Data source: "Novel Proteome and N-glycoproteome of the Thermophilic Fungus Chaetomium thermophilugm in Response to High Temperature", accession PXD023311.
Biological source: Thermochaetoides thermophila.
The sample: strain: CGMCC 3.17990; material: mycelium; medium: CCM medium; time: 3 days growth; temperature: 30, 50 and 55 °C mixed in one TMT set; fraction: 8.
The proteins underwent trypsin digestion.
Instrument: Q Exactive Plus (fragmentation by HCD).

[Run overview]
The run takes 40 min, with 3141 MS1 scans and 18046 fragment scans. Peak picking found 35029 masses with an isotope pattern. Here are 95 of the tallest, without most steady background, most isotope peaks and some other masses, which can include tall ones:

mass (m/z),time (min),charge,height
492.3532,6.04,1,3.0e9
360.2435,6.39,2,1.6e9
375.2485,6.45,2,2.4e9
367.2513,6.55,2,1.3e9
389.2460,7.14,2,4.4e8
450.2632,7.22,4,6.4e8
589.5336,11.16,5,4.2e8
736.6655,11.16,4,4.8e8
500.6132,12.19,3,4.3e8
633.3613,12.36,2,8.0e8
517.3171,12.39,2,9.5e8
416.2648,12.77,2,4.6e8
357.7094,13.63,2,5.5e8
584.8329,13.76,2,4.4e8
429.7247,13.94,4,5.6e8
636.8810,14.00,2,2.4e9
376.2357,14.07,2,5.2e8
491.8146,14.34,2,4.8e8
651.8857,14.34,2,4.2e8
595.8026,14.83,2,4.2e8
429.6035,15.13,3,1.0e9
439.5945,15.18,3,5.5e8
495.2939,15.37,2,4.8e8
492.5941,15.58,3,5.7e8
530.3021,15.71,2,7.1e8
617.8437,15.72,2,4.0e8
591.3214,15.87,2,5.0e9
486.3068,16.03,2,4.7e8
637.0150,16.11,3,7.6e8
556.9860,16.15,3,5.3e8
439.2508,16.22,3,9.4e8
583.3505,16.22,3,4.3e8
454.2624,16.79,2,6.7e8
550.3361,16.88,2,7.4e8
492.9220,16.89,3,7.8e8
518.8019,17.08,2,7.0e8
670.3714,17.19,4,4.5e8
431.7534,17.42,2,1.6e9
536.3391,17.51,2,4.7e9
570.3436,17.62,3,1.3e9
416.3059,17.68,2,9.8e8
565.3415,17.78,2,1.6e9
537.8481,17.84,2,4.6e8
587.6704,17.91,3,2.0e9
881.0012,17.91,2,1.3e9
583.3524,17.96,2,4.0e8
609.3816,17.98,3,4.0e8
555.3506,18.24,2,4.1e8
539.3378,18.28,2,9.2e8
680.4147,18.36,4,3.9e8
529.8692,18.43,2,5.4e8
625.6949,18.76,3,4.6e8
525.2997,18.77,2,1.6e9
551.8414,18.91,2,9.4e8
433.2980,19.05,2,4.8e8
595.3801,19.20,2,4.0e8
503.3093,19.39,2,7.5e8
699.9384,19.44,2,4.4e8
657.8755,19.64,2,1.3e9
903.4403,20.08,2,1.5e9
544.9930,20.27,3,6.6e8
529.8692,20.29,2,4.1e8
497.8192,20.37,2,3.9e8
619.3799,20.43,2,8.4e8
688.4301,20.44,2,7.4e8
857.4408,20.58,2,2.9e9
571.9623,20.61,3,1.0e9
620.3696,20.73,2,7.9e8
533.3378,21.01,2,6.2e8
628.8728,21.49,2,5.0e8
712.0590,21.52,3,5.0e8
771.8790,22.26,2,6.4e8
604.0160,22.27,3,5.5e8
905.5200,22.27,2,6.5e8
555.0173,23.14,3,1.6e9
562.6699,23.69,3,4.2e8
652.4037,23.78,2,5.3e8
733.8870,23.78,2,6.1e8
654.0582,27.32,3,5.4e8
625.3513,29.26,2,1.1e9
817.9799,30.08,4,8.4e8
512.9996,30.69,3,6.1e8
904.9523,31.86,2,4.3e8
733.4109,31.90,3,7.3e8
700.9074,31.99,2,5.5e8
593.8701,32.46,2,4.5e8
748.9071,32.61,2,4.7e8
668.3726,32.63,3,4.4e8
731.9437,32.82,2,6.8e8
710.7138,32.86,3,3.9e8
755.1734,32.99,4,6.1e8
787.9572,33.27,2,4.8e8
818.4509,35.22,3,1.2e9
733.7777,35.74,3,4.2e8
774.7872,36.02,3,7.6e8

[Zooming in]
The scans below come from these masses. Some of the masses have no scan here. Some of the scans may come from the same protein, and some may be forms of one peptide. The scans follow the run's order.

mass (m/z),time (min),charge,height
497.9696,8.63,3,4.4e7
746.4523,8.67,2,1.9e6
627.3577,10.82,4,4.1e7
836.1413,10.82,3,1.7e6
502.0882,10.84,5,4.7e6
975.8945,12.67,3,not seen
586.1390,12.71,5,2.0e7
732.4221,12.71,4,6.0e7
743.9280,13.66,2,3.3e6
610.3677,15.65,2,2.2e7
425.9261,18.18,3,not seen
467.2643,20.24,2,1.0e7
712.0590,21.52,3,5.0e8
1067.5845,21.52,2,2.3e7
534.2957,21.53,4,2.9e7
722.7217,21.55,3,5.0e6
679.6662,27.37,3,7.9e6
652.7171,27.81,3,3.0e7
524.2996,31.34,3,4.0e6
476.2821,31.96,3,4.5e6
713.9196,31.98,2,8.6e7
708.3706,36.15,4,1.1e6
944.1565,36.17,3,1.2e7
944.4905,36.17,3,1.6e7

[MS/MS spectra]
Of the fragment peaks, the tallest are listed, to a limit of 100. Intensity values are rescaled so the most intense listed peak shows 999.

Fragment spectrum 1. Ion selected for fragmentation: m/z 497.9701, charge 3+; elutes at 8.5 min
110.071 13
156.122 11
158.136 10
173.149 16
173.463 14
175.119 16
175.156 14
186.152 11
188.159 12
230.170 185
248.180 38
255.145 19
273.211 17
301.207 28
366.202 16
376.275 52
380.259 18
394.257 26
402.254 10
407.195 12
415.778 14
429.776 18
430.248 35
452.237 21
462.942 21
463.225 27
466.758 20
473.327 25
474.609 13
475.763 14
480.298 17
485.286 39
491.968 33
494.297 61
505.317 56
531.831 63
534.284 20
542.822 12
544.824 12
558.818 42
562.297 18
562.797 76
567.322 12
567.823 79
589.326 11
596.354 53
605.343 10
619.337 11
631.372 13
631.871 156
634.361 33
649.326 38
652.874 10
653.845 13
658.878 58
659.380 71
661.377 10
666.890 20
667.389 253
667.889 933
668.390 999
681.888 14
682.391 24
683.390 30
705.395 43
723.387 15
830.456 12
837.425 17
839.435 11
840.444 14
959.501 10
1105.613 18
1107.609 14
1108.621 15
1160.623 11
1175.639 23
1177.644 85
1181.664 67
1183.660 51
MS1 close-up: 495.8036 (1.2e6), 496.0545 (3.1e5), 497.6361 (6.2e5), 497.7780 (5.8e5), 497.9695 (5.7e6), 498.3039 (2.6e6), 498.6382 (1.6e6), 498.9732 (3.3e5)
Ion assignments:
376.275: y1
505.317: y2
634.361: y3
705.395: y4
531.831: y5^2+
596.354: y6^2+
301.207: b1
430.248: b2
394.257: b3^2+
429.776: b4^2+
494.297: b5^2+
558.818: b6^2+
485.286: b5-18^2+
273.211: a1
402.254: a2
491.968: prec-18^3+
230.170: whole tag
Proposed sequence: (tmt)-AEK(tmt)AEEK(tmt)
Reliability: probable, 90%
Source protein: Meiotic expression up-regulated protein 6 PH domain-containing protein (CTHT_0073550, G0SHV9, Chaetomium thermophilum)

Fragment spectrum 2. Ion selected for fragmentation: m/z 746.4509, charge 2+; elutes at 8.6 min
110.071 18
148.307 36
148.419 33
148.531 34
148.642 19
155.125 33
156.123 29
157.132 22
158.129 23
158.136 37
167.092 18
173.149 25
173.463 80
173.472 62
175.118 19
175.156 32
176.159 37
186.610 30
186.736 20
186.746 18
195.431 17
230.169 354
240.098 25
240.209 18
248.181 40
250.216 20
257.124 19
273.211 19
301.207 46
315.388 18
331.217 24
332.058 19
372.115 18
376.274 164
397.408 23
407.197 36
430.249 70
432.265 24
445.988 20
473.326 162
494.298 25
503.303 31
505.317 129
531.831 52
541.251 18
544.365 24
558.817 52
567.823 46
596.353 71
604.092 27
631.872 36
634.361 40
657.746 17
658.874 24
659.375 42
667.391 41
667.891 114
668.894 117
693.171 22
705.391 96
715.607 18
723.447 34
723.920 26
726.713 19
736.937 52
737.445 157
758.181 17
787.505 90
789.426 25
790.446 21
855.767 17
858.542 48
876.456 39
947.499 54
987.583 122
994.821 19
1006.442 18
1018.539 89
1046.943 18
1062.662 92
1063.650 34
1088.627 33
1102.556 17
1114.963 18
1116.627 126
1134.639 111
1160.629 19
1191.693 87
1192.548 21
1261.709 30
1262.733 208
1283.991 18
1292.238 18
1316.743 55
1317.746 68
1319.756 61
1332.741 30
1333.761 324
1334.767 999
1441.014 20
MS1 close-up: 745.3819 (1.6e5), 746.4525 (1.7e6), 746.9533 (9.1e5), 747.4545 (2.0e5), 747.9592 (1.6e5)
Same neutral mass as scan 1, in a different charge state and at about the same time. Recurring here: scan 1's b5^2+, b6^2+, y1, y2, y3, y4, y5^2+ and y6^2+.
Ion assignments:
376.274: y1
505.317: y2
634.361: y3
705.391: y4
1062.662: y5
531.831: y5^2+
1191.693: y6
596.353: y6^2+
301.207: b1
430.249: b2
787.505: b3
858.542: b4
987.583: b5
494.298: b5^2+
1116.627: b6
558.817: b6^2+
273.211: a1
1088.627: a6
737.445: prec-18^2+
230.169: whole tag
Proposed sequence: (tmt)-AEK(tmt)AEEK(tmt)
Reliability: confident, 99%
Source protein: Meiotic expression up-regulated protein 6 PH domain-containing protein (CTHT_0073550, G0SHV9, Chaetomium thermophilum)

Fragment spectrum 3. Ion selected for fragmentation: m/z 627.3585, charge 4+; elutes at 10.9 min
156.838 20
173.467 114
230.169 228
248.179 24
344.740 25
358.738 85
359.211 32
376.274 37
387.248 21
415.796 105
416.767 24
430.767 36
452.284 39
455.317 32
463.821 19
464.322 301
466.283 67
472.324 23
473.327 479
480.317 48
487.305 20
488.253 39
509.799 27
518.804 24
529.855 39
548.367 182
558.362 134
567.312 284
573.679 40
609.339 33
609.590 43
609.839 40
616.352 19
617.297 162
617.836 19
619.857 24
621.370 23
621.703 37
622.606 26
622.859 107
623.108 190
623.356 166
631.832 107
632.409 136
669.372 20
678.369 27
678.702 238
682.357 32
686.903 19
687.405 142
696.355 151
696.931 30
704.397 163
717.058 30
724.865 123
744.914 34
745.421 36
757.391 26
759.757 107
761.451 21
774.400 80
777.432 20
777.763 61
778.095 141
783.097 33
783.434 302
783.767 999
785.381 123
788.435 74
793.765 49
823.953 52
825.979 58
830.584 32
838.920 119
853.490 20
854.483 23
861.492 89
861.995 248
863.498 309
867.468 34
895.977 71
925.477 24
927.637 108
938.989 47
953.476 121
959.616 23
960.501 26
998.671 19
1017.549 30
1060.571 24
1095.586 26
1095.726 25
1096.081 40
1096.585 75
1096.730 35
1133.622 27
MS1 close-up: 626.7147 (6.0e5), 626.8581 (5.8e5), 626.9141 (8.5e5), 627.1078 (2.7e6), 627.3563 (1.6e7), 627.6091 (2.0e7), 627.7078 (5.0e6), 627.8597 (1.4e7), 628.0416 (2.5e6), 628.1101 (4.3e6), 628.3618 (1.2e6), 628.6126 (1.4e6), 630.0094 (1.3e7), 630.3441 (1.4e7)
Ion assignments:
376.274: y1
473.327: y2
830.584: y3
415.796: y3^2+
480.317: y4^2+
529.855: y5^2+
558.362: y6^2+
687.405: y8^2+
744.914: y9^2+
788.435: y10^2+
823.953: y11^2+
867.468: y12^2+
895.977: y13^2+
960.501: y14^2+
358.738: b2^2+
387.248: b3^2+
430.767: b4^2+
466.283: b5^2+
509.799: b6^2+
1133.622: b7
567.312: b7^2+
631.832: b8^2+
696.355: b9^2+
724.865: b10^2+
774.400: b11^2+
838.920: b12^2+
1017.549: b13^2+
678.702: b13^3+
455.317: y2-18
622.859: prec-18^4+
623.108: prec-17^4+
230.169: whole tag
623.356: prec-17^4+ isotope
745.421: y9^2+ isotope
Proposed sequence: (tmt)-K(tmt)EGSASDEEGVEK(tmt)PK(tmt)
Reliability: confident, 99%
Source protein: Meiotic expression up-regulated protein 6 PH domain-containing protein (CTHT_0073550, G0SHV9, Chaetomium thermophilum)

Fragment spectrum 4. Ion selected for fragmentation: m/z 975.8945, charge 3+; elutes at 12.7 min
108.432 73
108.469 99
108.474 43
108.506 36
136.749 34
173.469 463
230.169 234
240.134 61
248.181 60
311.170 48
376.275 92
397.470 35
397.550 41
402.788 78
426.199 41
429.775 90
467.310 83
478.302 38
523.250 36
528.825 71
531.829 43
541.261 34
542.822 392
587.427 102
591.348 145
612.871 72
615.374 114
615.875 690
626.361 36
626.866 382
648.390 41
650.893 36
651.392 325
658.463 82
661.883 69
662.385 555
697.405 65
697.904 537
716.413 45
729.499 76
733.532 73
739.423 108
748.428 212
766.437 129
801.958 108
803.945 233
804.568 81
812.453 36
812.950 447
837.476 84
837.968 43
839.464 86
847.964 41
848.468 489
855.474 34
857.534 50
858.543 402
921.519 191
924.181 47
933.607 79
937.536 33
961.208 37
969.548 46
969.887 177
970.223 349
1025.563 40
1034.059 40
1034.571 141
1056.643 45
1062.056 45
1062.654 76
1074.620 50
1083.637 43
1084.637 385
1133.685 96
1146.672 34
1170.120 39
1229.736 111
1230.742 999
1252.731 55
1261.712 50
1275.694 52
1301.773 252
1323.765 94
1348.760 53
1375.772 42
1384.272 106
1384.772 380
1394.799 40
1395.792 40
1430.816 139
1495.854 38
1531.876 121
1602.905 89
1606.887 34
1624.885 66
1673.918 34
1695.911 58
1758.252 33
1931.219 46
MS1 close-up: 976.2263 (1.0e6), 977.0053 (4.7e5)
Ion assignments:
376.275: y1
733.532: y2
804.568: y3
402.788: y3^2+
933.607: y4
467.310: y4^2+
1062.654: y5
531.829: y5^2+
1133.685: y6
1230.742: y7
615.875: y7^2+
1301.773: y8
651.392: y8^2+
1430.816: y9
1531.876: y10
766.437: y10^2+
1602.905: y11
801.958: y11^2+
837.476: y12^2+
921.519: y14^2+
1034.571: y16^2+
1170.120: y19^2+
587.427: b1
658.463: b2
729.499: b3
858.543: b4
429.775: b4^2+
478.302: b5^2+
1084.637: b6
542.822: b6^2+
591.348: b7^2+
1252.731: b8
626.866: b8^2+
1323.765: b9
662.385: b9^2+
1394.799: b10
697.904: b10^2+
1495.854: b11
748.428: b11^2+
1624.885: b12
812.950: b12^2+
1695.911: b13
848.468: b13^2+
1275.694: b19^2+
1025.563: y16-18^2+
739.423: b11-18^2+
1606.887: b12-18
803.945: b12-18^2+
839.464: b13-18^2+
1056.643: a6
969.887: prec-18^3+
970.223: prec-17^3+
240.134: int. PAA
311.170: int. PAAA
541.261: int. PAAATE
855.474: int. PAEEAK(tmt)
230.169: whole tag
1395.792: b10 isotope
Proposed sequence: (tmt)-K(tmt)AAEPEPAAATEAPAEEAK(tmt)K(tmt)
Reliability: confident, 99%
Source protein: Meiotic expression up-regulated protein 6 PH domain-containing protein (CTHT_0073550, G0SHV9, Chaetomium thermophilum)

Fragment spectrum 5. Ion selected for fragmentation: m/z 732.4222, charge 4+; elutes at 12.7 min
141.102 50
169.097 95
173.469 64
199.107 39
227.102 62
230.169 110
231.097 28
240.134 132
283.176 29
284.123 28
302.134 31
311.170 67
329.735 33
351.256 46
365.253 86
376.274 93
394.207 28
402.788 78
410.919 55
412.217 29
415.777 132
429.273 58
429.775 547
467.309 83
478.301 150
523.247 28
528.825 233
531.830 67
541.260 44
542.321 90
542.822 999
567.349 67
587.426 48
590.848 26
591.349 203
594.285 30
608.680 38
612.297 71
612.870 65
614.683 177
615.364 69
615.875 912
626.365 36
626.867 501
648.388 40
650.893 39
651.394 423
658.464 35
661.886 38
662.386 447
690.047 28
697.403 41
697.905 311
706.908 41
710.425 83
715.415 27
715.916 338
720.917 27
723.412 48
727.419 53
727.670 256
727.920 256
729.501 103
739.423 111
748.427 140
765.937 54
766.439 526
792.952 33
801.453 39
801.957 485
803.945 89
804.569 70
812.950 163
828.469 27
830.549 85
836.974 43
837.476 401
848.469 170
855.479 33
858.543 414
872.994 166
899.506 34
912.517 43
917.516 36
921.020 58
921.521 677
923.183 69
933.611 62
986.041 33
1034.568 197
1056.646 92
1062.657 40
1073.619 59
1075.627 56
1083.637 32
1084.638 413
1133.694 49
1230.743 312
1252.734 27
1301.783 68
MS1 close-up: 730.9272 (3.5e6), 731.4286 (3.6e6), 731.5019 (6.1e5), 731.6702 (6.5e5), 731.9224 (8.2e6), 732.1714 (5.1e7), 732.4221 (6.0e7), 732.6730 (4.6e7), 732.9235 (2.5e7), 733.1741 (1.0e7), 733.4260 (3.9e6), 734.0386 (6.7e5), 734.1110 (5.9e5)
Ion assignments:
376.274: y1
804.569: y3
402.788: y3^2+
933.611: y4
467.309: y4^2+
1062.657: y5
531.830: y5^2+
1133.694: y6
567.349: y6^2+
1230.743: y7
615.875: y7^2+
410.919: y7^3+
1301.783: y8
651.394: y8^2+
715.916: y9^2+
766.439: y10^2+
801.957: y11^2+
837.476: y12^2+
872.994: y13^2+
921.521: y14^2+
614.683: y14^3+
986.041: y15^2+
1034.568: y16^2+
690.047: y16^3+
587.426: b1
658.464: b2
329.735: b2^2+
729.501: b3
365.253: b3^2+
858.543: b4
429.775: b4^2+
478.301: b5^2+
1084.638: b6
542.822: b6^2+
591.349: b7^2+
1252.734: b8
626.867: b8^2+
662.386: b9^2+
697.905: b10^2+
748.427: b11^2+
812.950: b12^2+
848.469: b13^2+
706.908: y9-18^2+
792.952: y11-18^2+
828.469: y12-18^2+
912.517: y14-18^2+
739.423: b11-18^2+
803.945: b12-18^2+
830.549: a4
1056.646: a6
727.670: prec-18^4+
727.920: prec-17^4+
141.102: int. PA-28
169.097: int. PA
199.107: int. EP-28
227.102: int. EP
231.097: int. TE
240.134: int. PAA
284.123: int. ATE-18
302.134: int. ATE
311.170: int. PAAA
412.217: int. PAAAT
541.260: int. PAAATE
855.479: int. PAEEAK(tmt)
230.169: whole tag
Proposed sequence: (tmt)-K(tmt)AAEPEPAAATEAPAEEAK(tmt)K(tmt) via the M+1 peak
Reliability: confident, 99%
Source protein: Meiotic expression up-regulated protein 6 PH domain-containing protein (CTHT_0073550, G0SHV9, Chaetomium thermophilum)

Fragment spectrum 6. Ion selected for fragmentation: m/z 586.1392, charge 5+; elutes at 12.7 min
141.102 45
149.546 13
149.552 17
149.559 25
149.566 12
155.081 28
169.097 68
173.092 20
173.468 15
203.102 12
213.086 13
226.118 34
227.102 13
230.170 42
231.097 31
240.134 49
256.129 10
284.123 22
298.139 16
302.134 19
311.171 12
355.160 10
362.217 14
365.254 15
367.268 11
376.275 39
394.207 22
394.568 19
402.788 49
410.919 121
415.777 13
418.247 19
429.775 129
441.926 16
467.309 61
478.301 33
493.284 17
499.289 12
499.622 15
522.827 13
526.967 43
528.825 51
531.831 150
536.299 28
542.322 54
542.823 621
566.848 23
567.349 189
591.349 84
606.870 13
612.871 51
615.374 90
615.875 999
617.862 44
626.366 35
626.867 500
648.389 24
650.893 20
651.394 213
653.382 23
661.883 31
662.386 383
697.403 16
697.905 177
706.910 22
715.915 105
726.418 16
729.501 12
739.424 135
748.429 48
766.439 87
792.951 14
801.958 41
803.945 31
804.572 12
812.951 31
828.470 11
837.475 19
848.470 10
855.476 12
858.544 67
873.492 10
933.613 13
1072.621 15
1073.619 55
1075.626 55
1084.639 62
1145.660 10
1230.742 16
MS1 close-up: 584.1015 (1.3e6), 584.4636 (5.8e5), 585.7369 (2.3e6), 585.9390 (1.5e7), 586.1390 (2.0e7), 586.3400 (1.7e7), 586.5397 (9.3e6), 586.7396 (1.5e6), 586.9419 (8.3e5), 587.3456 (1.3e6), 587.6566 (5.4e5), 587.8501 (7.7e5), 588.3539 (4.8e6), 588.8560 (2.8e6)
Ion assignments:
376.275: y1
367.268: y2^2+
804.572: y3
402.788: y3^2+
933.613: y4
467.309: y4^2+
531.831: y5^2+
567.349: y6^2+
1230.742: y7
615.875: y7^2+
410.919: y7^3+
651.394: y8^2+
715.915: y9^2+
766.439: y10^2+
801.958: y11^2+
837.475: y12^2+
729.501: b3
365.254: b3^2+
858.544: b4
429.775: b4^2+
478.301: b5^2+
1084.639: b6
542.823: b6^2+
591.349: b7^2+
626.867: b8^2+
662.386: b9^2+
697.905: b10^2+
748.429: b11^2+
812.951: b12^2+
848.470: b13^2+
522.827: y5-18^2+
606.870: y7-18^2+
706.910: y9-18^2+
792.951: y11-18^2+
828.470: y12-18^2+
617.862: b8-18^2+
653.382: b9-18^2+
739.424: b11-18^2+
803.945: b12-18^2+
141.102: int. PA-28
155.081: int. AT-18
169.097: int. PA
173.092: int. AT
203.102: int. TE-28
213.086: int. TE-18
227.102: int. EP
231.097: int. TE
240.134: int. PAA
284.123: int. ATE-18
298.139: int. AEP
302.134: int. ATE
311.171: int. PAAA
855.476: int. PAEEAK(tmt)
230.170: whole tag
Proposed sequence: (tmt)-K(tmt)AAEPEPAAATEAPAEEAK(tmt)K(tmt) via the M+1 peak
Reliability: confident, 99%
Source protein: Meiotic expression up-regulated protein 6 PH domain-containing protein (CTHT_0073550, G0SHV9, Chaetomium thermophilum)

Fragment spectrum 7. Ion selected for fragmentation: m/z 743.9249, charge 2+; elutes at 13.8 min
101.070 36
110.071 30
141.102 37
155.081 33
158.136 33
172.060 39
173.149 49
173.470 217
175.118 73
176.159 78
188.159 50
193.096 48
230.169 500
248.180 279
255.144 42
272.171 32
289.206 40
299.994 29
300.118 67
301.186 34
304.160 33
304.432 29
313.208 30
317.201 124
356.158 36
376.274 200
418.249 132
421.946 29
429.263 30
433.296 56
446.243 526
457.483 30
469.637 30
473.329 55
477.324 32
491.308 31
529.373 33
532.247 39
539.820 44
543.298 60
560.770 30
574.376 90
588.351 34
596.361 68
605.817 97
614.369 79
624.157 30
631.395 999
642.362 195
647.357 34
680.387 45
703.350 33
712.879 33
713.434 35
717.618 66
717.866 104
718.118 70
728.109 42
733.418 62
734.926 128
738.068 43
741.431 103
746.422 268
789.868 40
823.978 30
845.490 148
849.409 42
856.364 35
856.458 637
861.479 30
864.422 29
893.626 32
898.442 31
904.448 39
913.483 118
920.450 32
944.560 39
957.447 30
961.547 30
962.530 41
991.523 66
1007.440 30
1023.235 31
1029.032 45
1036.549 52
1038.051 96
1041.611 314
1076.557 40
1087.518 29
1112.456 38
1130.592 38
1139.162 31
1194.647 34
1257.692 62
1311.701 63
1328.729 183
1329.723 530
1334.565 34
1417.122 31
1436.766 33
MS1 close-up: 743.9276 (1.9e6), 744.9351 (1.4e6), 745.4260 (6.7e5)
Ion assignments:
376.274: y1
477.324: y2
574.376: y3
631.395: y4
746.422: y5
845.490: y6
944.560: y7
1041.611: y8
317.201: b1
446.243: b2
543.298: b3
642.362: b4
741.431: b5
856.458: b6
913.483: b7
614.369: y4-17
289.206: a1
418.249: a2
713.434: a5
734.926: prec-18^2+
155.081: int. GP
230.169: whole tag
Proposed sequence: (tmt)-SEPVVDGPTK(tmt)
Reliability: confident, 99%
Source protein: Meiotic expression up-regulated protein 6 PH domain-containing protein (CTHT_0073550, G0SHV9, Chaetomium thermophilum)

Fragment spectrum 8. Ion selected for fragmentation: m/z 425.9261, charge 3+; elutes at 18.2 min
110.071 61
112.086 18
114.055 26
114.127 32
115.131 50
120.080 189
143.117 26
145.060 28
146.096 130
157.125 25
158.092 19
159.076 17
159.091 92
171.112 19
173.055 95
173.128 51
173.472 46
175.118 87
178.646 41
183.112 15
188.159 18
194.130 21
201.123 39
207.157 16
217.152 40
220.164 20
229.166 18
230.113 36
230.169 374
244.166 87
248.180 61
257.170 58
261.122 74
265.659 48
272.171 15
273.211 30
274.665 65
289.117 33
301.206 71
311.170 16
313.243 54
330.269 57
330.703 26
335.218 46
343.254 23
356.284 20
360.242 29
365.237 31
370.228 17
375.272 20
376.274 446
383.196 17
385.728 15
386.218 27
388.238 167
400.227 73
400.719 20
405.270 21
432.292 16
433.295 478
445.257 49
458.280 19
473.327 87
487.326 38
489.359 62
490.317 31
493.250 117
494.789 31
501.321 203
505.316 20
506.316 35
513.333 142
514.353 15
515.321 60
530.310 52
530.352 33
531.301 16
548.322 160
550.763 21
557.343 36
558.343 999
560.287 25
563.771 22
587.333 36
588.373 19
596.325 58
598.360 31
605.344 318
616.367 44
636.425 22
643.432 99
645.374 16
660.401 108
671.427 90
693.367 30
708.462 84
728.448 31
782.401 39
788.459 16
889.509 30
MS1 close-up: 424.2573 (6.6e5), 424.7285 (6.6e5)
Ion assignments:
376.274: y1
433.295: y2
217.152: y2^2+
548.322: y3
274.665: y3^2+
605.344: y4
343.254: b1
558.343: b3
671.427: b4
728.448: b5
530.310: y3-18
531.301: y3-17
265.659: y3-18^2+
587.333: y4-18
530.352: a3
643.432: a4
230.169: whole tag
Proposed sequence: (tmt)-ISQIGDGK(tmt)
Reliability: confident, 98%
Source protein: 60S ribosomal protein L22-like protein (CTHT_0052850, G0SDS8, Chaetomium thermophilum)

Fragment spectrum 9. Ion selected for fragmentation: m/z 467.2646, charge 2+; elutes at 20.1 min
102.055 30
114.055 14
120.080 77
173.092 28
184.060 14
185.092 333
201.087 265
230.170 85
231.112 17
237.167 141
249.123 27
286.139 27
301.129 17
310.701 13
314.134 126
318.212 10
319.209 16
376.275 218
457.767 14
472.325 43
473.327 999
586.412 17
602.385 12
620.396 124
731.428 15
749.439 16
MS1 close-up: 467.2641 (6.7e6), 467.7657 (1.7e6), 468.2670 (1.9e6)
Ion assignments:
376.275: y1
749.439: y5
114.055: b1
185.092: b2
731.428: y5-18
230.170: whole tag
Proposed sequence: (ac)-AAASNTK(tmt)
Reliability: unlikely, 30%
Source protein: DUF1776-domain-containing protein (CTHT_0059220, G0SD76, Chaetomium thermophilum), if the peptide is right

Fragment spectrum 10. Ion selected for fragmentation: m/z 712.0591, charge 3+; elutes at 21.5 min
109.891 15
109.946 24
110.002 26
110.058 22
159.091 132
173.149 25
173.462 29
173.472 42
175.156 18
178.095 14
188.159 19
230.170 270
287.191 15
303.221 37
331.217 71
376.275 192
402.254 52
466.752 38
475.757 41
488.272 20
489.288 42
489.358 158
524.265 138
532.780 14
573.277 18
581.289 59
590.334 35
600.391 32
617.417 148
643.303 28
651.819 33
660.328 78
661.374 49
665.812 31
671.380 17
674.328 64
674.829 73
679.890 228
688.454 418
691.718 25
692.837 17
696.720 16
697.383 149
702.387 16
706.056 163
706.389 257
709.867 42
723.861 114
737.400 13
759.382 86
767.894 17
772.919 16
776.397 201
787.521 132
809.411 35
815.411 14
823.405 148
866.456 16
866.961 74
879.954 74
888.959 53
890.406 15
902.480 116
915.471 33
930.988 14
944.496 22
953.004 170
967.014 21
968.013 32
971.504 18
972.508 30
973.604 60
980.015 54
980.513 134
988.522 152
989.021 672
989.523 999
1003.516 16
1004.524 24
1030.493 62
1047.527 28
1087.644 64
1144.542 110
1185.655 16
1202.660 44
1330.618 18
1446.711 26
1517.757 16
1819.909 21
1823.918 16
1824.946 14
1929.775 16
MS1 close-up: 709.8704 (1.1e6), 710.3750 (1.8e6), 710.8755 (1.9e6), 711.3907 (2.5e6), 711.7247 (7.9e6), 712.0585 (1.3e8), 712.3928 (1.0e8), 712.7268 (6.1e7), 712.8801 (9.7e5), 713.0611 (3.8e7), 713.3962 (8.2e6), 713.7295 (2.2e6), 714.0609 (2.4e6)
Ion assignments:
376.275: y1
489.358: y2
617.417: y3
688.454: y4
787.521: y5
973.604: y6
1087.644: y7
1202.660: y8
679.890: y9^2+
737.400: y10^2+
772.919: y11^2+
866.961: y13^2+
902.480: y14^2+
331.217: b1
402.254: b2
489.288: b3
590.334: b4
661.374: b5
776.397: b6
466.752: b7^2+
1047.527: b8
524.265: b8^2+
581.289: b9^2+
674.328: b10^2+
1446.711: b11
723.861: b11^2+
1517.757: b12
759.382: b12^2+
823.405: b13^2+
879.954: b14^2+
600.391: y3-17
1185.655: y8-17
671.380: y9-17^2+
915.471: b7-17
1030.493: b8-17
1144.542: b9-17
1330.618: b10-17
665.812: b10-17^2+
303.221: a1
706.056: prec-18^3+
706.389: prec-17^3+
159.091: immonium W
230.170: whole tag
674.829: b10^2+ isotope
Proposed sequence: (tmt)-TASTADRDNWVAQLK(tmt)
Reliability: confident, 99%
Source protein: Meiotic expression up-regulated protein 6 PH domain-containing protein (CTHT_0073550, G0SHV9, Chaetomium thermophilum)

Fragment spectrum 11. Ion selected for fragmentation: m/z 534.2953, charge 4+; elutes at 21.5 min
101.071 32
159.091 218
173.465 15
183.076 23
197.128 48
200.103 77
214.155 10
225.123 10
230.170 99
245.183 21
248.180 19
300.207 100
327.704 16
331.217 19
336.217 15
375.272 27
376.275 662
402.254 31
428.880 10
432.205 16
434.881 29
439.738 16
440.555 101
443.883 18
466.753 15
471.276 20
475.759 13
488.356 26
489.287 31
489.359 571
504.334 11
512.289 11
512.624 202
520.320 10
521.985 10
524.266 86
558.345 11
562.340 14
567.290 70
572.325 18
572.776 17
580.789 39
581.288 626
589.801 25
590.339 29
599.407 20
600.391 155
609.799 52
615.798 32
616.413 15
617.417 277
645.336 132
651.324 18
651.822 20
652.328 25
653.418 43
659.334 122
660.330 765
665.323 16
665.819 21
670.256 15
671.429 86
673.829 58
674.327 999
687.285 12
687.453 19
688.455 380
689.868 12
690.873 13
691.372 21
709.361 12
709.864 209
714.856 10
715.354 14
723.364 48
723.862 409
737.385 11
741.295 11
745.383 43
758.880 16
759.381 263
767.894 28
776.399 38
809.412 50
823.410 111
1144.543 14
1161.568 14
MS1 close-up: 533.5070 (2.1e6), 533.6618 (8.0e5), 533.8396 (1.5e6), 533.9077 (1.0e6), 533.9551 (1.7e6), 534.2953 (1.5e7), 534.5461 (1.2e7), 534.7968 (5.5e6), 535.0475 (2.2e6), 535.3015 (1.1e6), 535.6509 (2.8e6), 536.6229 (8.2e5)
Same neutral mass as scan 10, in a different charge state and at about the same time. Shared peaks include that scan's b10^2+, b11^2+, b12^2+, b13^2+, y1, y2, y3 and y4.
Ion assignments:
376.275: y1
489.359: y2
245.183: y2^2+
617.417: y3
688.455: y4
331.217: b1
402.254: b2
489.287: b3
590.339: b4
776.399: b6
466.753: b7^2+
524.266: b8^2+
1161.568: b9
581.288: b9^2+
674.327: b10^2+
723.862: b11^2+
759.381: b12^2+
823.410: b13^2+
599.407: y3-18
600.391: y3-17
671.429: y4-17
336.217: y4-17^2+
471.276: b3-18
572.325: b4-18
1144.543: b9-17
572.776: b9-17^2+
665.323: b10-18^2+
665.819: b10-17^2+
714.856: b11-18^2+
715.354: b11-17^2+
562.340: a4
200.103: int. AQ
101.071: immonium Q
159.091: immonium W
230.170: whole tag
Proposed sequence: (tmt)-TASTADRDNWVAQLK(tmt)
Reliability: confident, 99%
Source protein: Meiotic expression up-regulated protein 6 PH domain-containing protein (CTHT_0073550, G0SHV9, Chaetomium thermophilum)

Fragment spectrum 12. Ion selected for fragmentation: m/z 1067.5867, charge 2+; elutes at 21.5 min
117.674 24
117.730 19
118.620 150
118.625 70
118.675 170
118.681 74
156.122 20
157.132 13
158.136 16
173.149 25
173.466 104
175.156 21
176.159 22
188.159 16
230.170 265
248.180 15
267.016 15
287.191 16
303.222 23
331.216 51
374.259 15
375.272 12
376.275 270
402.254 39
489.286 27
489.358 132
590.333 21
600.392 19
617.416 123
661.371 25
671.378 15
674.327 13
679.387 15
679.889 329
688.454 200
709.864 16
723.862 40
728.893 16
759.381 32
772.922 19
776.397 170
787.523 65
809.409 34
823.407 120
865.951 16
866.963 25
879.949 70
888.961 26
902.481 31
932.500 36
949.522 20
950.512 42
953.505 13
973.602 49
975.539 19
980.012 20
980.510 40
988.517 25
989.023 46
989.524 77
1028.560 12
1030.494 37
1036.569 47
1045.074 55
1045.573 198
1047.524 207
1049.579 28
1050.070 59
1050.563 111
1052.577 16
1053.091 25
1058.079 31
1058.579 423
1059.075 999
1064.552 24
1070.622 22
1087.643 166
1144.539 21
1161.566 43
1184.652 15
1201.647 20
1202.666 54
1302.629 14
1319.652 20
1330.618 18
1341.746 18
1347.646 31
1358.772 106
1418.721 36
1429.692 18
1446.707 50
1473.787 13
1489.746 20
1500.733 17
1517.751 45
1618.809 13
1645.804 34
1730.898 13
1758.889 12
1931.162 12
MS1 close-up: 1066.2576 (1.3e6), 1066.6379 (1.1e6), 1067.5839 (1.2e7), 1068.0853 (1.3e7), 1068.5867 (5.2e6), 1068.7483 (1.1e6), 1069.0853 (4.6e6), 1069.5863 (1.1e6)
Same neutral mass as scan 10, at another charge and at about the same time. Shared peaks include scan 10's y5, y6, y7, y8, y9^2+, y11^2+, y13^2+ and y14^2+.
Ion assignments:
376.275: y1
489.358: y2
617.416: y3
688.454: y4
787.523: y5
973.602: y6
1087.643: y7
1202.666: y8
1358.772: y9
679.889: y9^2+
1473.787: y10
772.922: y11^2+
866.963: y13^2+
902.481: y14^2+
331.216: b1
402.254: b2
489.286: b3
590.333: b4
661.371: b5
776.397: b6
932.500: b7
1047.524: b8
1161.566: b9
1347.646: b10
674.327: b10^2+
1446.707: b11
723.862: b11^2+
1517.751: b12
759.381: b12^2+
1645.804: b13
823.407: b13^2+
1758.889: b14
879.949: b14^2+
600.392: y3-17
1070.622: y7-17
1184.652: y8-18
1341.746: y9-17
671.378: y9-17^2+
728.893: y10-17^2+
1030.494: b8-17
1144.539: b9-17
1330.618: b10-17
1429.692: b11-17
1500.733: b12-17
303.222: a1
374.259: a2
1319.652: a10
1418.721: a11
1730.898: a14
1058.579: prec-18^2+
1059.075: prec-17^2+
230.170: whole tag
Proposed sequence: (tmt)-TASTADRDNWVAQLK(tmt)
Reliability: confident, 99%
Source protein: Meiotic expression up-regulated protein 6 PH domain-containing protein (CTHT_0073550, G0SHV9, Chaetomium thermophilum)

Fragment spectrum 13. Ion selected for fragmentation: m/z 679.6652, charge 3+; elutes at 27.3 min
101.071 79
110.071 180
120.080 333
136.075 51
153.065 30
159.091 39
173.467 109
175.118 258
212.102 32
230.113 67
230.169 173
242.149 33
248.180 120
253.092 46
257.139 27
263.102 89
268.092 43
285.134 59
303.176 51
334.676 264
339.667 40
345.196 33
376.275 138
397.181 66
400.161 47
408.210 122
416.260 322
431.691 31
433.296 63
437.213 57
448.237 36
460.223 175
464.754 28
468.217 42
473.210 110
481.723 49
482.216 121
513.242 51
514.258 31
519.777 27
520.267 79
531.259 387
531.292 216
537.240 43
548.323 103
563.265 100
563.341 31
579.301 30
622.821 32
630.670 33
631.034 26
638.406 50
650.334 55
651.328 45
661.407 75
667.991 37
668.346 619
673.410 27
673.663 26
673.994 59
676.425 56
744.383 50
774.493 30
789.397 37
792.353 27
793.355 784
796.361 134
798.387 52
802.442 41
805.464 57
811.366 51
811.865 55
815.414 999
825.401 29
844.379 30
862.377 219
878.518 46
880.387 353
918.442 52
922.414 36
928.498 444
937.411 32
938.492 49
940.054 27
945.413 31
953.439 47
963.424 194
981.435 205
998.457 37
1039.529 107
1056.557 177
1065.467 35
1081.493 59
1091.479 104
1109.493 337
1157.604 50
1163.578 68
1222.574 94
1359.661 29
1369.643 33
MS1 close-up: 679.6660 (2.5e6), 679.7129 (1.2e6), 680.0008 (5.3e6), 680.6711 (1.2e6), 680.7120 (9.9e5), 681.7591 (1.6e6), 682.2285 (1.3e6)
Ion assignments:
175.118: y1
303.176: y2
416.260: y3
531.292: y4
668.346: y5
334.676: y5^2+
815.414: y6
408.210: y6^2+
928.498: y7
464.754: y7^2+
1056.557: y8
1157.604: y9
579.301: y9^2+
622.821: y10^2+
1359.661: y11
345.196: b1
460.223: b2
531.259: b3
793.355: b5
880.387: b6
981.435: b7
1109.493: b8
1222.574: b9
1369.643: b10
811.366: b12^2+
514.258: y4-17
257.139: y4-18^2+
650.334: y5-18
798.387: y6-17
1039.529: y8-17
519.777: y8-18^2+
520.267: y8-17^2+
862.377: b6-18
963.424: b7-18
1091.479: b8-18
953.439: a7
1081.493: a8
673.663: prec-18^3+
673.994: prec-17^3+
212.102: int. TQ-18
230.113: int. TQ
242.149: int. QI
253.092: int. HD
263.102: int. FD
285.134: int. FH
400.161: int. FHD
513.242: int. IFHD
101.071: immonium Q
110.071: immonium H
120.080: immonium F
230.169: whole tag
811.865: b12^2+ isotope
Proposed sequence: (tmt)-DDAFDSTQIFHDLQR
Reliability: confident, 99%
Source protein: Mitochondrial intermediate peptidase (CTHT_0053100, G0SDV2, Chaetomium thermophilum)

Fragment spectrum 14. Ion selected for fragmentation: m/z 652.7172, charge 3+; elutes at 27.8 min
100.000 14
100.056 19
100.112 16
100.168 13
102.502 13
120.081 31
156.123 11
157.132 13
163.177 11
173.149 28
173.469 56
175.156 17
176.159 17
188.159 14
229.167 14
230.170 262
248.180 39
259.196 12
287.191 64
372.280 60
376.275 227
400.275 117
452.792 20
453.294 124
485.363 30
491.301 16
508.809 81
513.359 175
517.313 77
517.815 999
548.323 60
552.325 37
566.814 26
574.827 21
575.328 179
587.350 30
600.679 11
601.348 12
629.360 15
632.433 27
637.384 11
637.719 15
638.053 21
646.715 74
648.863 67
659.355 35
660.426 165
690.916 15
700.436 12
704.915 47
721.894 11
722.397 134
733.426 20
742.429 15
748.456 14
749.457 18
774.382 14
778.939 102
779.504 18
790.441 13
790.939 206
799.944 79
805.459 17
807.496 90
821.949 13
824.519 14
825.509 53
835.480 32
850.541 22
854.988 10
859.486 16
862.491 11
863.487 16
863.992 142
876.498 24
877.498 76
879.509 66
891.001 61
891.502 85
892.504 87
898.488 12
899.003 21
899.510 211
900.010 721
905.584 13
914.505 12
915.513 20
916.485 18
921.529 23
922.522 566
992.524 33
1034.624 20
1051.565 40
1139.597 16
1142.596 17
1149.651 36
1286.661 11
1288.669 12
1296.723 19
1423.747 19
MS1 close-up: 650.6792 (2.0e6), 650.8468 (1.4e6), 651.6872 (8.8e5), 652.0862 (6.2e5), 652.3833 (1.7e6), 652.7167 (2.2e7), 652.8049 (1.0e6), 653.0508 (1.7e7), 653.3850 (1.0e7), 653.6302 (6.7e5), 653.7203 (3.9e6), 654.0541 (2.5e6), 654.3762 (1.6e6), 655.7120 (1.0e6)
Ion assignments:
376.275: y1
491.301: y2
548.323: y3
905.584: y4
453.294: y4^2+
1034.624: y5
517.815: y5^2+
1149.651: y6
575.328: y6^2+
1296.723: y7
648.863: y7^2+
722.397: y8^2+
778.939: y9^2+
835.480: y10^2+
287.191: b1
400.275: b2
513.359: b3
660.426: b4
807.496: b5
922.522: b6
1051.565: b7
704.915: b8^2+
733.426: b9^2+
790.939: b10^2+
508.809: y5-18^2+
566.814: y6-17^2+
259.196: a1
372.280: a2
485.363: a3
632.433: a4
779.504: a5
646.715: prec-18^3+
659.355: int. N(deam)EK(tmt)G
120.081: immonium F
230.170: whole tag
Proposed sequence: (tmt)-GLLFFN(deam)EK(tmt)GDK(tmt)
Reliability: confident, 99%
Source protein: Meiotic expression up-regulated protein 6 PH domain-containing protein (CTHT_0073550, G0SHV9, Chaetomium thermophilum)

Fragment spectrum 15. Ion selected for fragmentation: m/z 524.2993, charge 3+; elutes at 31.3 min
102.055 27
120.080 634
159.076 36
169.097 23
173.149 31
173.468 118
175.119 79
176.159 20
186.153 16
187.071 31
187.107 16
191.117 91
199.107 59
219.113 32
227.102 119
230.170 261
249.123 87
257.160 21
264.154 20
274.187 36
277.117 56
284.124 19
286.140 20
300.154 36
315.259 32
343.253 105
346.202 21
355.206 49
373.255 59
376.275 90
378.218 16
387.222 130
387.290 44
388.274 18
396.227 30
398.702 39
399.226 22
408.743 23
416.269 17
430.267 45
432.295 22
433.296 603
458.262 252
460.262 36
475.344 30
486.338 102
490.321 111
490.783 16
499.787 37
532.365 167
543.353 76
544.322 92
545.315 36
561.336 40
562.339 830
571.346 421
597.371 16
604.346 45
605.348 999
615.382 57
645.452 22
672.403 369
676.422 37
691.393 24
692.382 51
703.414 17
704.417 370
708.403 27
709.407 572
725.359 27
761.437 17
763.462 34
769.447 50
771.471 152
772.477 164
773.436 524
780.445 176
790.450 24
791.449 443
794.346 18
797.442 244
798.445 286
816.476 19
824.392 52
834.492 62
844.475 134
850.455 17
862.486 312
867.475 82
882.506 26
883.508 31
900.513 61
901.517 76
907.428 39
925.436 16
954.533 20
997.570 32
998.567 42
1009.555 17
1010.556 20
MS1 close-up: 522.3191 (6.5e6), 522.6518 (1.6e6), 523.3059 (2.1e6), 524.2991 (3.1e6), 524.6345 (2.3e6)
Ion assignments:
376.275: y1
562.339: y2
709.407: y3
355.206: y3^2+
780.445: y4
867.475: y5
343.253: b1
490.321: b2
605.348: b3
704.417: b4
791.449: b5
862.486: b6
1009.555: b7
545.315: y2-17
691.393: y3-18
692.382: y3-17
346.202: y3-18^2+
850.455: y5-17
773.436: b5-18
844.475: b6-18
315.259: a1
676.422: a4
834.492: a6
159.076: int. SA
169.097: int. VS-18
187.107: int. VS
191.117: int. AF-28
219.113: int. AF
120.080: immonium F
230.170: whole tag
1010.556: b7 isotope
Proposed sequence: (tmt)-IFDVSAFE(cam)K(tmt)
Reliability: probable, 90%
Source protein: 60S ribosomal protein L22-like protein (CTHT_0052850, G0SDS8, Chaetomium thermophilum)

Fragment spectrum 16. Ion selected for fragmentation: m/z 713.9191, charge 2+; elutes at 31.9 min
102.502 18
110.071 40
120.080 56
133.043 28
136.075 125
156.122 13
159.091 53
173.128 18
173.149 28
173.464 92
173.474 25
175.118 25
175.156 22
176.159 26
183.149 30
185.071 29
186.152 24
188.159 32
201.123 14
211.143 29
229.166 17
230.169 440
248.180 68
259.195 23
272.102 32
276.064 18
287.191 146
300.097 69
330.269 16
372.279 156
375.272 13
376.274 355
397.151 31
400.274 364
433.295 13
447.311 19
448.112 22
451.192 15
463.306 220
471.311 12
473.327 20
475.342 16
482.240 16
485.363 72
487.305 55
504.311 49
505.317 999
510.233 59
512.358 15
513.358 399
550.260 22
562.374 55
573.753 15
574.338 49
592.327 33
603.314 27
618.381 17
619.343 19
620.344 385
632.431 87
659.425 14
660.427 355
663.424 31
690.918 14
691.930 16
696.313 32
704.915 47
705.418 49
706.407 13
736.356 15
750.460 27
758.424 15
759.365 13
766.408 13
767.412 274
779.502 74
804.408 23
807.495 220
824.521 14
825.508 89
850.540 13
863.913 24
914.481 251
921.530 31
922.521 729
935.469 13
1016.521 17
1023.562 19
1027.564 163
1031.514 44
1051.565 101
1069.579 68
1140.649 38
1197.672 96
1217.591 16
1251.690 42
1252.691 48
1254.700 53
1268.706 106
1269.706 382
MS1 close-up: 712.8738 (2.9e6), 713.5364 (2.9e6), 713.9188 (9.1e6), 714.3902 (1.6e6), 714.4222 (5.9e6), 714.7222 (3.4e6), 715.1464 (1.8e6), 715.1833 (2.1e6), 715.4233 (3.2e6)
Relative to scan 14, the neutral mass is about 529.31 Da lighter. Recurring here: that scan's b1, b2, b3, b4, b5, b6, b7 and y1. Moved by the same mass: that scan's y5 to 505.317 (y2 here), y6 to 620.344 (y3 here), y7 to 767.412 (y4 here).
Ion assignments:
376.274: y1
505.317: y2
620.344: y3
767.412: y4
914.481: y5
1027.564: y6
1140.649: y7
287.191: b1
400.274: b2
513.358: b3
660.427: b4
807.495: b5
922.521: b6
1051.565: b7
487.305: y2-18
603.314: y3-17
259.195: a1
372.279: a2
485.363: a3
632.431: a4
779.502: a5
1023.562: a7
704.915: prec-18^2+
120.080: immonium F
230.169: whole tag
705.418: prec-18^2+ isotope
Proposed sequence: (tmt)-GLLFFN(deam)EK(tmt)
Reliability: confident, 99%
Source protein: Meiotic expression up-regulated protein 6 PH domain-containing protein (CTHT_0073550, G0SHV9, Chaetomium thermophilum)

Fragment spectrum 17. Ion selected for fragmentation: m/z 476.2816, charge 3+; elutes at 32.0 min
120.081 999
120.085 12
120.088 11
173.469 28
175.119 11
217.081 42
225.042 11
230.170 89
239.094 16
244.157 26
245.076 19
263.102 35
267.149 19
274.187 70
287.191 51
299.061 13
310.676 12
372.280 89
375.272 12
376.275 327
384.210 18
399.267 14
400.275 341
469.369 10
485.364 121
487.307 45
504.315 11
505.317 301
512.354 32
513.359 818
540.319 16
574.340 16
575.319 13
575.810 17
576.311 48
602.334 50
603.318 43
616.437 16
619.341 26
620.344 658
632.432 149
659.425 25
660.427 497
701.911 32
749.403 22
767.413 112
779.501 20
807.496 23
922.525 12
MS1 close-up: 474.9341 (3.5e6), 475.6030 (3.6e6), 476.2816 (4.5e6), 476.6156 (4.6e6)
The same neutral mass as scan 16, at another charge and at about the same time. The peaks in common include that scan's b3, b4, b5, b6, y1, y2, y3 and y4.
Ion assignments:
376.275: y1
505.317: y2
620.344: y3
310.676: y3^2+
767.413: y4
384.210: y4^2+
287.191: b1
400.275: b2
513.359: b3
660.427: b4
807.496: b5
922.525: b6
487.307: y2-18
244.157: y2-18^2+
602.334: y3-18
603.318: y3-17
749.403: y4-18
372.280: a2
485.364: a3
632.432: a4
779.501: a5
217.081: int. N(deam)E-28
245.076: int. N(deam)E
263.102: int. FN(deam)
120.081: immonium F
230.170: whole tag
Proposed sequence: (tmt)-GLLFFN(deam)EK(tmt)
Reliability: confident, 99%
Source protein: Meiotic expression up-regulated protein 6 PH domain-containing protein (CTHT_0073550, G0SHV9, Chaetomium thermophilum)

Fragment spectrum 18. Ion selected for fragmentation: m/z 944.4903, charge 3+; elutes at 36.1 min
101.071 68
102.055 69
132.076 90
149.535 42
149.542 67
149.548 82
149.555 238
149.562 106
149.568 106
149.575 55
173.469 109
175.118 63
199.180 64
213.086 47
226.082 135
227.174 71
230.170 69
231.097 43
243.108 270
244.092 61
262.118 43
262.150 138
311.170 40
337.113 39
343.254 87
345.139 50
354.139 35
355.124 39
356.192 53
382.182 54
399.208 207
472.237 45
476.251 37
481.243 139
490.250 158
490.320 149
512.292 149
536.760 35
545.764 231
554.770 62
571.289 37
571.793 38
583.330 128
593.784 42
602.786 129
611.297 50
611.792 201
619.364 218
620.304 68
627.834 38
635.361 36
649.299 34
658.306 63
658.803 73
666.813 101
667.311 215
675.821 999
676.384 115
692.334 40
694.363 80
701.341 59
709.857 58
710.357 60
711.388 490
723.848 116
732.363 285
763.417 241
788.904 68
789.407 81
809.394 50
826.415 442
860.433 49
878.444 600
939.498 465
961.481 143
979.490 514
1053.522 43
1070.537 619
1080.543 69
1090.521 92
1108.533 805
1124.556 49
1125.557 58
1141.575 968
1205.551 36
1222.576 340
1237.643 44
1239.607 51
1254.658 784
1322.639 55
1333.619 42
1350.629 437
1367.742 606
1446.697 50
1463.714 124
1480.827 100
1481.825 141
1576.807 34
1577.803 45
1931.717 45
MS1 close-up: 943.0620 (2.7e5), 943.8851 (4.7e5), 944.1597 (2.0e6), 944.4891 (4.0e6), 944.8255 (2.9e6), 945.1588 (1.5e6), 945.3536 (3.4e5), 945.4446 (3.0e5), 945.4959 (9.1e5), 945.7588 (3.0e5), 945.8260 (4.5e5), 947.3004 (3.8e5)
Ion assignments:
175.118: y1
262.150: y2
399.208: y3
512.292: y4
583.330: y5
711.388: y6
826.415: y7
939.498: y8
1070.537: y9
1141.575: y10
571.289: y10^2+
1254.658: y11
627.834: y11^2+
1367.742: y12
1480.827: y13
343.254: b1
490.320: b2
619.364: b3
676.384: b4
763.417: b5
878.444: b6
979.490: b7
1108.533: b8
1222.576: b9
1350.629: b10
1463.714: b11
1576.807: b12
382.182: y3-17
694.363: y6-17
809.394: y7-17
1124.556: y10-17
1237.643: y11-17
860.433: b6-18
961.481: b7-18
1090.521: b8-18
1205.551: b9-17
1333.619: b10-17
1446.697: b11-17
1080.543: a8
1322.639: a10
199.180: int. II-28
213.086: int. TE-18
226.082: int. EN-18
227.174: int. II
231.097: int. TE
243.108: int. NQ
244.092: int. EN
345.139: int. TEN
356.192: int. NQI
101.071: immonium Q
102.055: immonium E
230.170: whole tag
571.793: y10^2+ isotope
1125.557: y10-17 isotope
1481.825: y13 isotope
1577.803: b12 isotope
Proposed sequence: (tmt)-LFEGSDTENQIILAMLDQALHSR via the M+1 peak
Reliability: confident, 99%
Source protein: Mitochondrial intermediate peptidase (CTHT_0053100, G0SDV2, Chaetomium thermophilum)

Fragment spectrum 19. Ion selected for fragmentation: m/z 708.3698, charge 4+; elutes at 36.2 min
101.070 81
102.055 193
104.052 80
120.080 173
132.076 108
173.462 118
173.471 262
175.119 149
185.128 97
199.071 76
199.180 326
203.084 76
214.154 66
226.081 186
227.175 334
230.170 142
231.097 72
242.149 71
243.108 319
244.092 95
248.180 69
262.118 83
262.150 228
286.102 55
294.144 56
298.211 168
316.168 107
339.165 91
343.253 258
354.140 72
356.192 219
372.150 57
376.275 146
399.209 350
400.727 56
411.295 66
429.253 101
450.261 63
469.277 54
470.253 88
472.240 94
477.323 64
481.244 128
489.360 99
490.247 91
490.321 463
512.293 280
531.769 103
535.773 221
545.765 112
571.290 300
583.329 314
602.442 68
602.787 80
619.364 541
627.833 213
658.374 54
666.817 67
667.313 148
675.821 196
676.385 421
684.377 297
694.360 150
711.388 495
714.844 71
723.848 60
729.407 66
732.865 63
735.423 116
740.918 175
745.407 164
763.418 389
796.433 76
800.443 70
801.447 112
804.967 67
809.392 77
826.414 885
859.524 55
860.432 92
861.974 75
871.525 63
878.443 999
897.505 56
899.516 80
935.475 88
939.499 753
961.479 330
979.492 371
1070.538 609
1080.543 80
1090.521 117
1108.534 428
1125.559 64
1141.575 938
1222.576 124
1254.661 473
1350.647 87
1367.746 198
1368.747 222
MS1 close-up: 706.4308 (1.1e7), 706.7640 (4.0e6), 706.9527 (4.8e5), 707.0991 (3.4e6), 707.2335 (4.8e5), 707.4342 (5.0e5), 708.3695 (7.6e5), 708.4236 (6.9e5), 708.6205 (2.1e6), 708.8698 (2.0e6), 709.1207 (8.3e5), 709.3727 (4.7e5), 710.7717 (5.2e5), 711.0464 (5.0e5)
Ion assignments:
175.119: y1
262.150: y2
399.209: y3
512.293: y4
583.329: y5
711.388: y6
826.414: y7
939.499: y8
470.253: y8^2+
1070.538: y9
535.773: y9^2+
1141.575: y10
571.290: y10^2+
1254.661: y11
627.833: y11^2+
1367.746: y12
684.377: y12^2+
740.918: y13^2+
861.974: y15^2+
343.253: b1
490.321: b2
619.364: b3
676.385: b4
763.418: b5
878.443: b6
979.492: b7
1108.534: b8
1222.576: b9
694.360: y6-17
809.392: y7-17
796.433: y14-17^2+
658.374: b4-18
745.407: b5-18
860.432: b6-18
961.479: b7-18
1090.521: b8-18
735.423: a5
1080.543: a8
185.128: int. LA
199.180: int. II-28
203.084: int. AM
214.154: int. QI-28
226.081: int. EN-18
227.175: int. II
231.097: int. TE
242.149: int. QI
243.108: int. NQ
244.092: int. EN
298.211: int. ILA
316.168: int. LAM
354.140: int. ENQ-18
356.192: int. NQI
372.150: int. ENQ
411.295: int. IILA
429.253: int. ILAM
469.277: int. NQII
101.070: immonium Q
102.055: immonium E
104.052: immonium M
120.080: immonium F
230.170: whole tag
1368.747: y12 isotope
Proposed sequence: (tmt)-LFEGSDTENQIILAMLDQALHSR
Reliability: confident, 99%
Source protein: Mitochondrial intermediate peptidase (CTHT_0053100, G0SDV2, Chaetomium thermophilum)

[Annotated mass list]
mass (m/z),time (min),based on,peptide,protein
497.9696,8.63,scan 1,(tmt)-AEK(tmt)AEEK(tmt),Meiotic expression up-regulated protein 6 PH domain-containing protein (G0SHV9)
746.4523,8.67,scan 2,(tmt)-AEK(tmt)AEEK(tmt),Meiotic expression up-regulated protein 6 PH domain-containing protein (G0SHV9)
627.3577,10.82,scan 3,(tmt)-K(tmt)EGSASDEEGVEK(tmt)PK(tmt),Meiotic expression up-regulated protein 6 PH domain-containing protein (G0SHV9)
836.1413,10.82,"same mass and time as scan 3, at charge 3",(tmt)-K(tmt)EGSASDEEGVEK(tmt)PK(tmt),Meiotic expression up-regulated protein 6 PH domain-containing protein (G0SHV9)
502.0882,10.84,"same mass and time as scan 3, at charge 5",(tmt)-K(tmt)EGSASDEEGVEK(tmt)PK(tmt),Meiotic expression up-regulated protein 6 PH domain-containing protein (G0SHV9)
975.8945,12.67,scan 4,(tmt)-K(tmt)AAEPEPAAATEAPAEEAK(tmt)K(tmt),Meiotic expression up-regulated protein 6 PH domain-containing protein (G0SHV9)
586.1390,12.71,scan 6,(tmt)-K(tmt)AAEPEPAAATEAPAEEAK(tmt)K(tmt) via the M+1 peak,Meiotic expression up-regulated protein 6 PH domain-containing protein (G0SHV9)
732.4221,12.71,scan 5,(tmt)-K(tmt)AAEPEPAAATEAPAEEAK(tmt)K(tmt) via the M+1 peak,Meiotic expression up-regulated protein 6 PH domain-containing protein (G0SHV9)
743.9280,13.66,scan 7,(tmt)-SEPVVDGPTK(tmt),Meiotic expression up-regulated protein 6 PH domain-containing protein (G0SHV9)
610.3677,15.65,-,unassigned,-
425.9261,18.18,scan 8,(tmt)-ISQIGDGK(tmt),60S ribosomal protein L22-like protein (G0SDS8)
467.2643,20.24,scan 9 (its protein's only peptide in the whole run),(ac)-AAASNTK(tmt) (only a guess),"DUF1776-domain-containing protein (G0SD76), if the peptide is right (rests on one peptide)"
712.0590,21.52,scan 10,(tmt)-TASTADRDNWVAQLK(tmt),Meiotic expression up-regulated protein 6 PH domain-containing protein (G0SHV9)
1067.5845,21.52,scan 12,(tmt)-TASTADRDNWVAQLK(tmt),Meiotic expression up-regulated protein 6 PH domain-containing protein (G0SHV9)
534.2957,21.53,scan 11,(tmt)-TASTADRDNWVAQLK(tmt),Meiotic expression up-regulated protein 6 PH domain-containing protein (G0SHV9)
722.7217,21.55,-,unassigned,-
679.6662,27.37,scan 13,(tmt)-DDAFDSTQIFHDLQR,Mitochondrial intermediate peptidase (G0SDV2)
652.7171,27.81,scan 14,(tmt)-GLLFFN(deam)EK(tmt)GDK(tmt),Meiotic expression up-regulated protein 6 PH domain-containing protein (G0SHV9)
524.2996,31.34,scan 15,(tmt)-IFDVSAFE(cam)K(tmt),60S ribosomal protein L22-like protein (G0SDS8)
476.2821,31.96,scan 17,(tmt)-GLLFFN(deam)EK(tmt),Meiotic expression up-regulated protein 6 PH domain-containing protein (G0SHV9)
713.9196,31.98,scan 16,(tmt)-GLLFFN(deam)EK(tmt),Meiotic expression up-regulated protein 6 PH domain-containing protein (G0SHV9)
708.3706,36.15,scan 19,(tmt)-LFEGSDTENQIILAMLDQALHSR,Mitochondrial intermediate peptidase (G0SDV2)
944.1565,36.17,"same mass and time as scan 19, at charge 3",(tmt)-LFEGSDTENQIILAMLDQALHSR,Mitochondrial intermediate peptidase (G0SDV2)
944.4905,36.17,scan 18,(tmt)-LFEGSDTENQIILAMLDQALHSR via the M+1 peak,Mitochondrial intermediate peptidase (G0SDV2)

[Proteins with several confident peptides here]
- Scans 1, 2, 3, 4, 5, 6, 7, 10, 11, 12, 14, 16 and 17: 7 peptides of Meiotic expression up-regulated protein 6 PH domain-containing protein (CTHT_0073550, G0SHV9, Chaetomium thermophilum). These scans cover residues 135-145, 158-167, 181-195, 307-326, 477-491 and 510-516 of its 578 residues.
- Scans 8 and 15: 2 peptides of 60S ribosomal protein L22-like protein (CTHT_0052850, G0SDS8, Chaetomium thermophilum). These scans cover residues 33-41 and 62-69 of its 127 residues.
- Scans 13, 18 and 19: 2 peptides of Mitochondrial intermediate peptidase (CTHT_0053100, G0SDV2, Chaetomium thermophilum). These scans cover residues 676-698 and 702-716 of its 830 residues.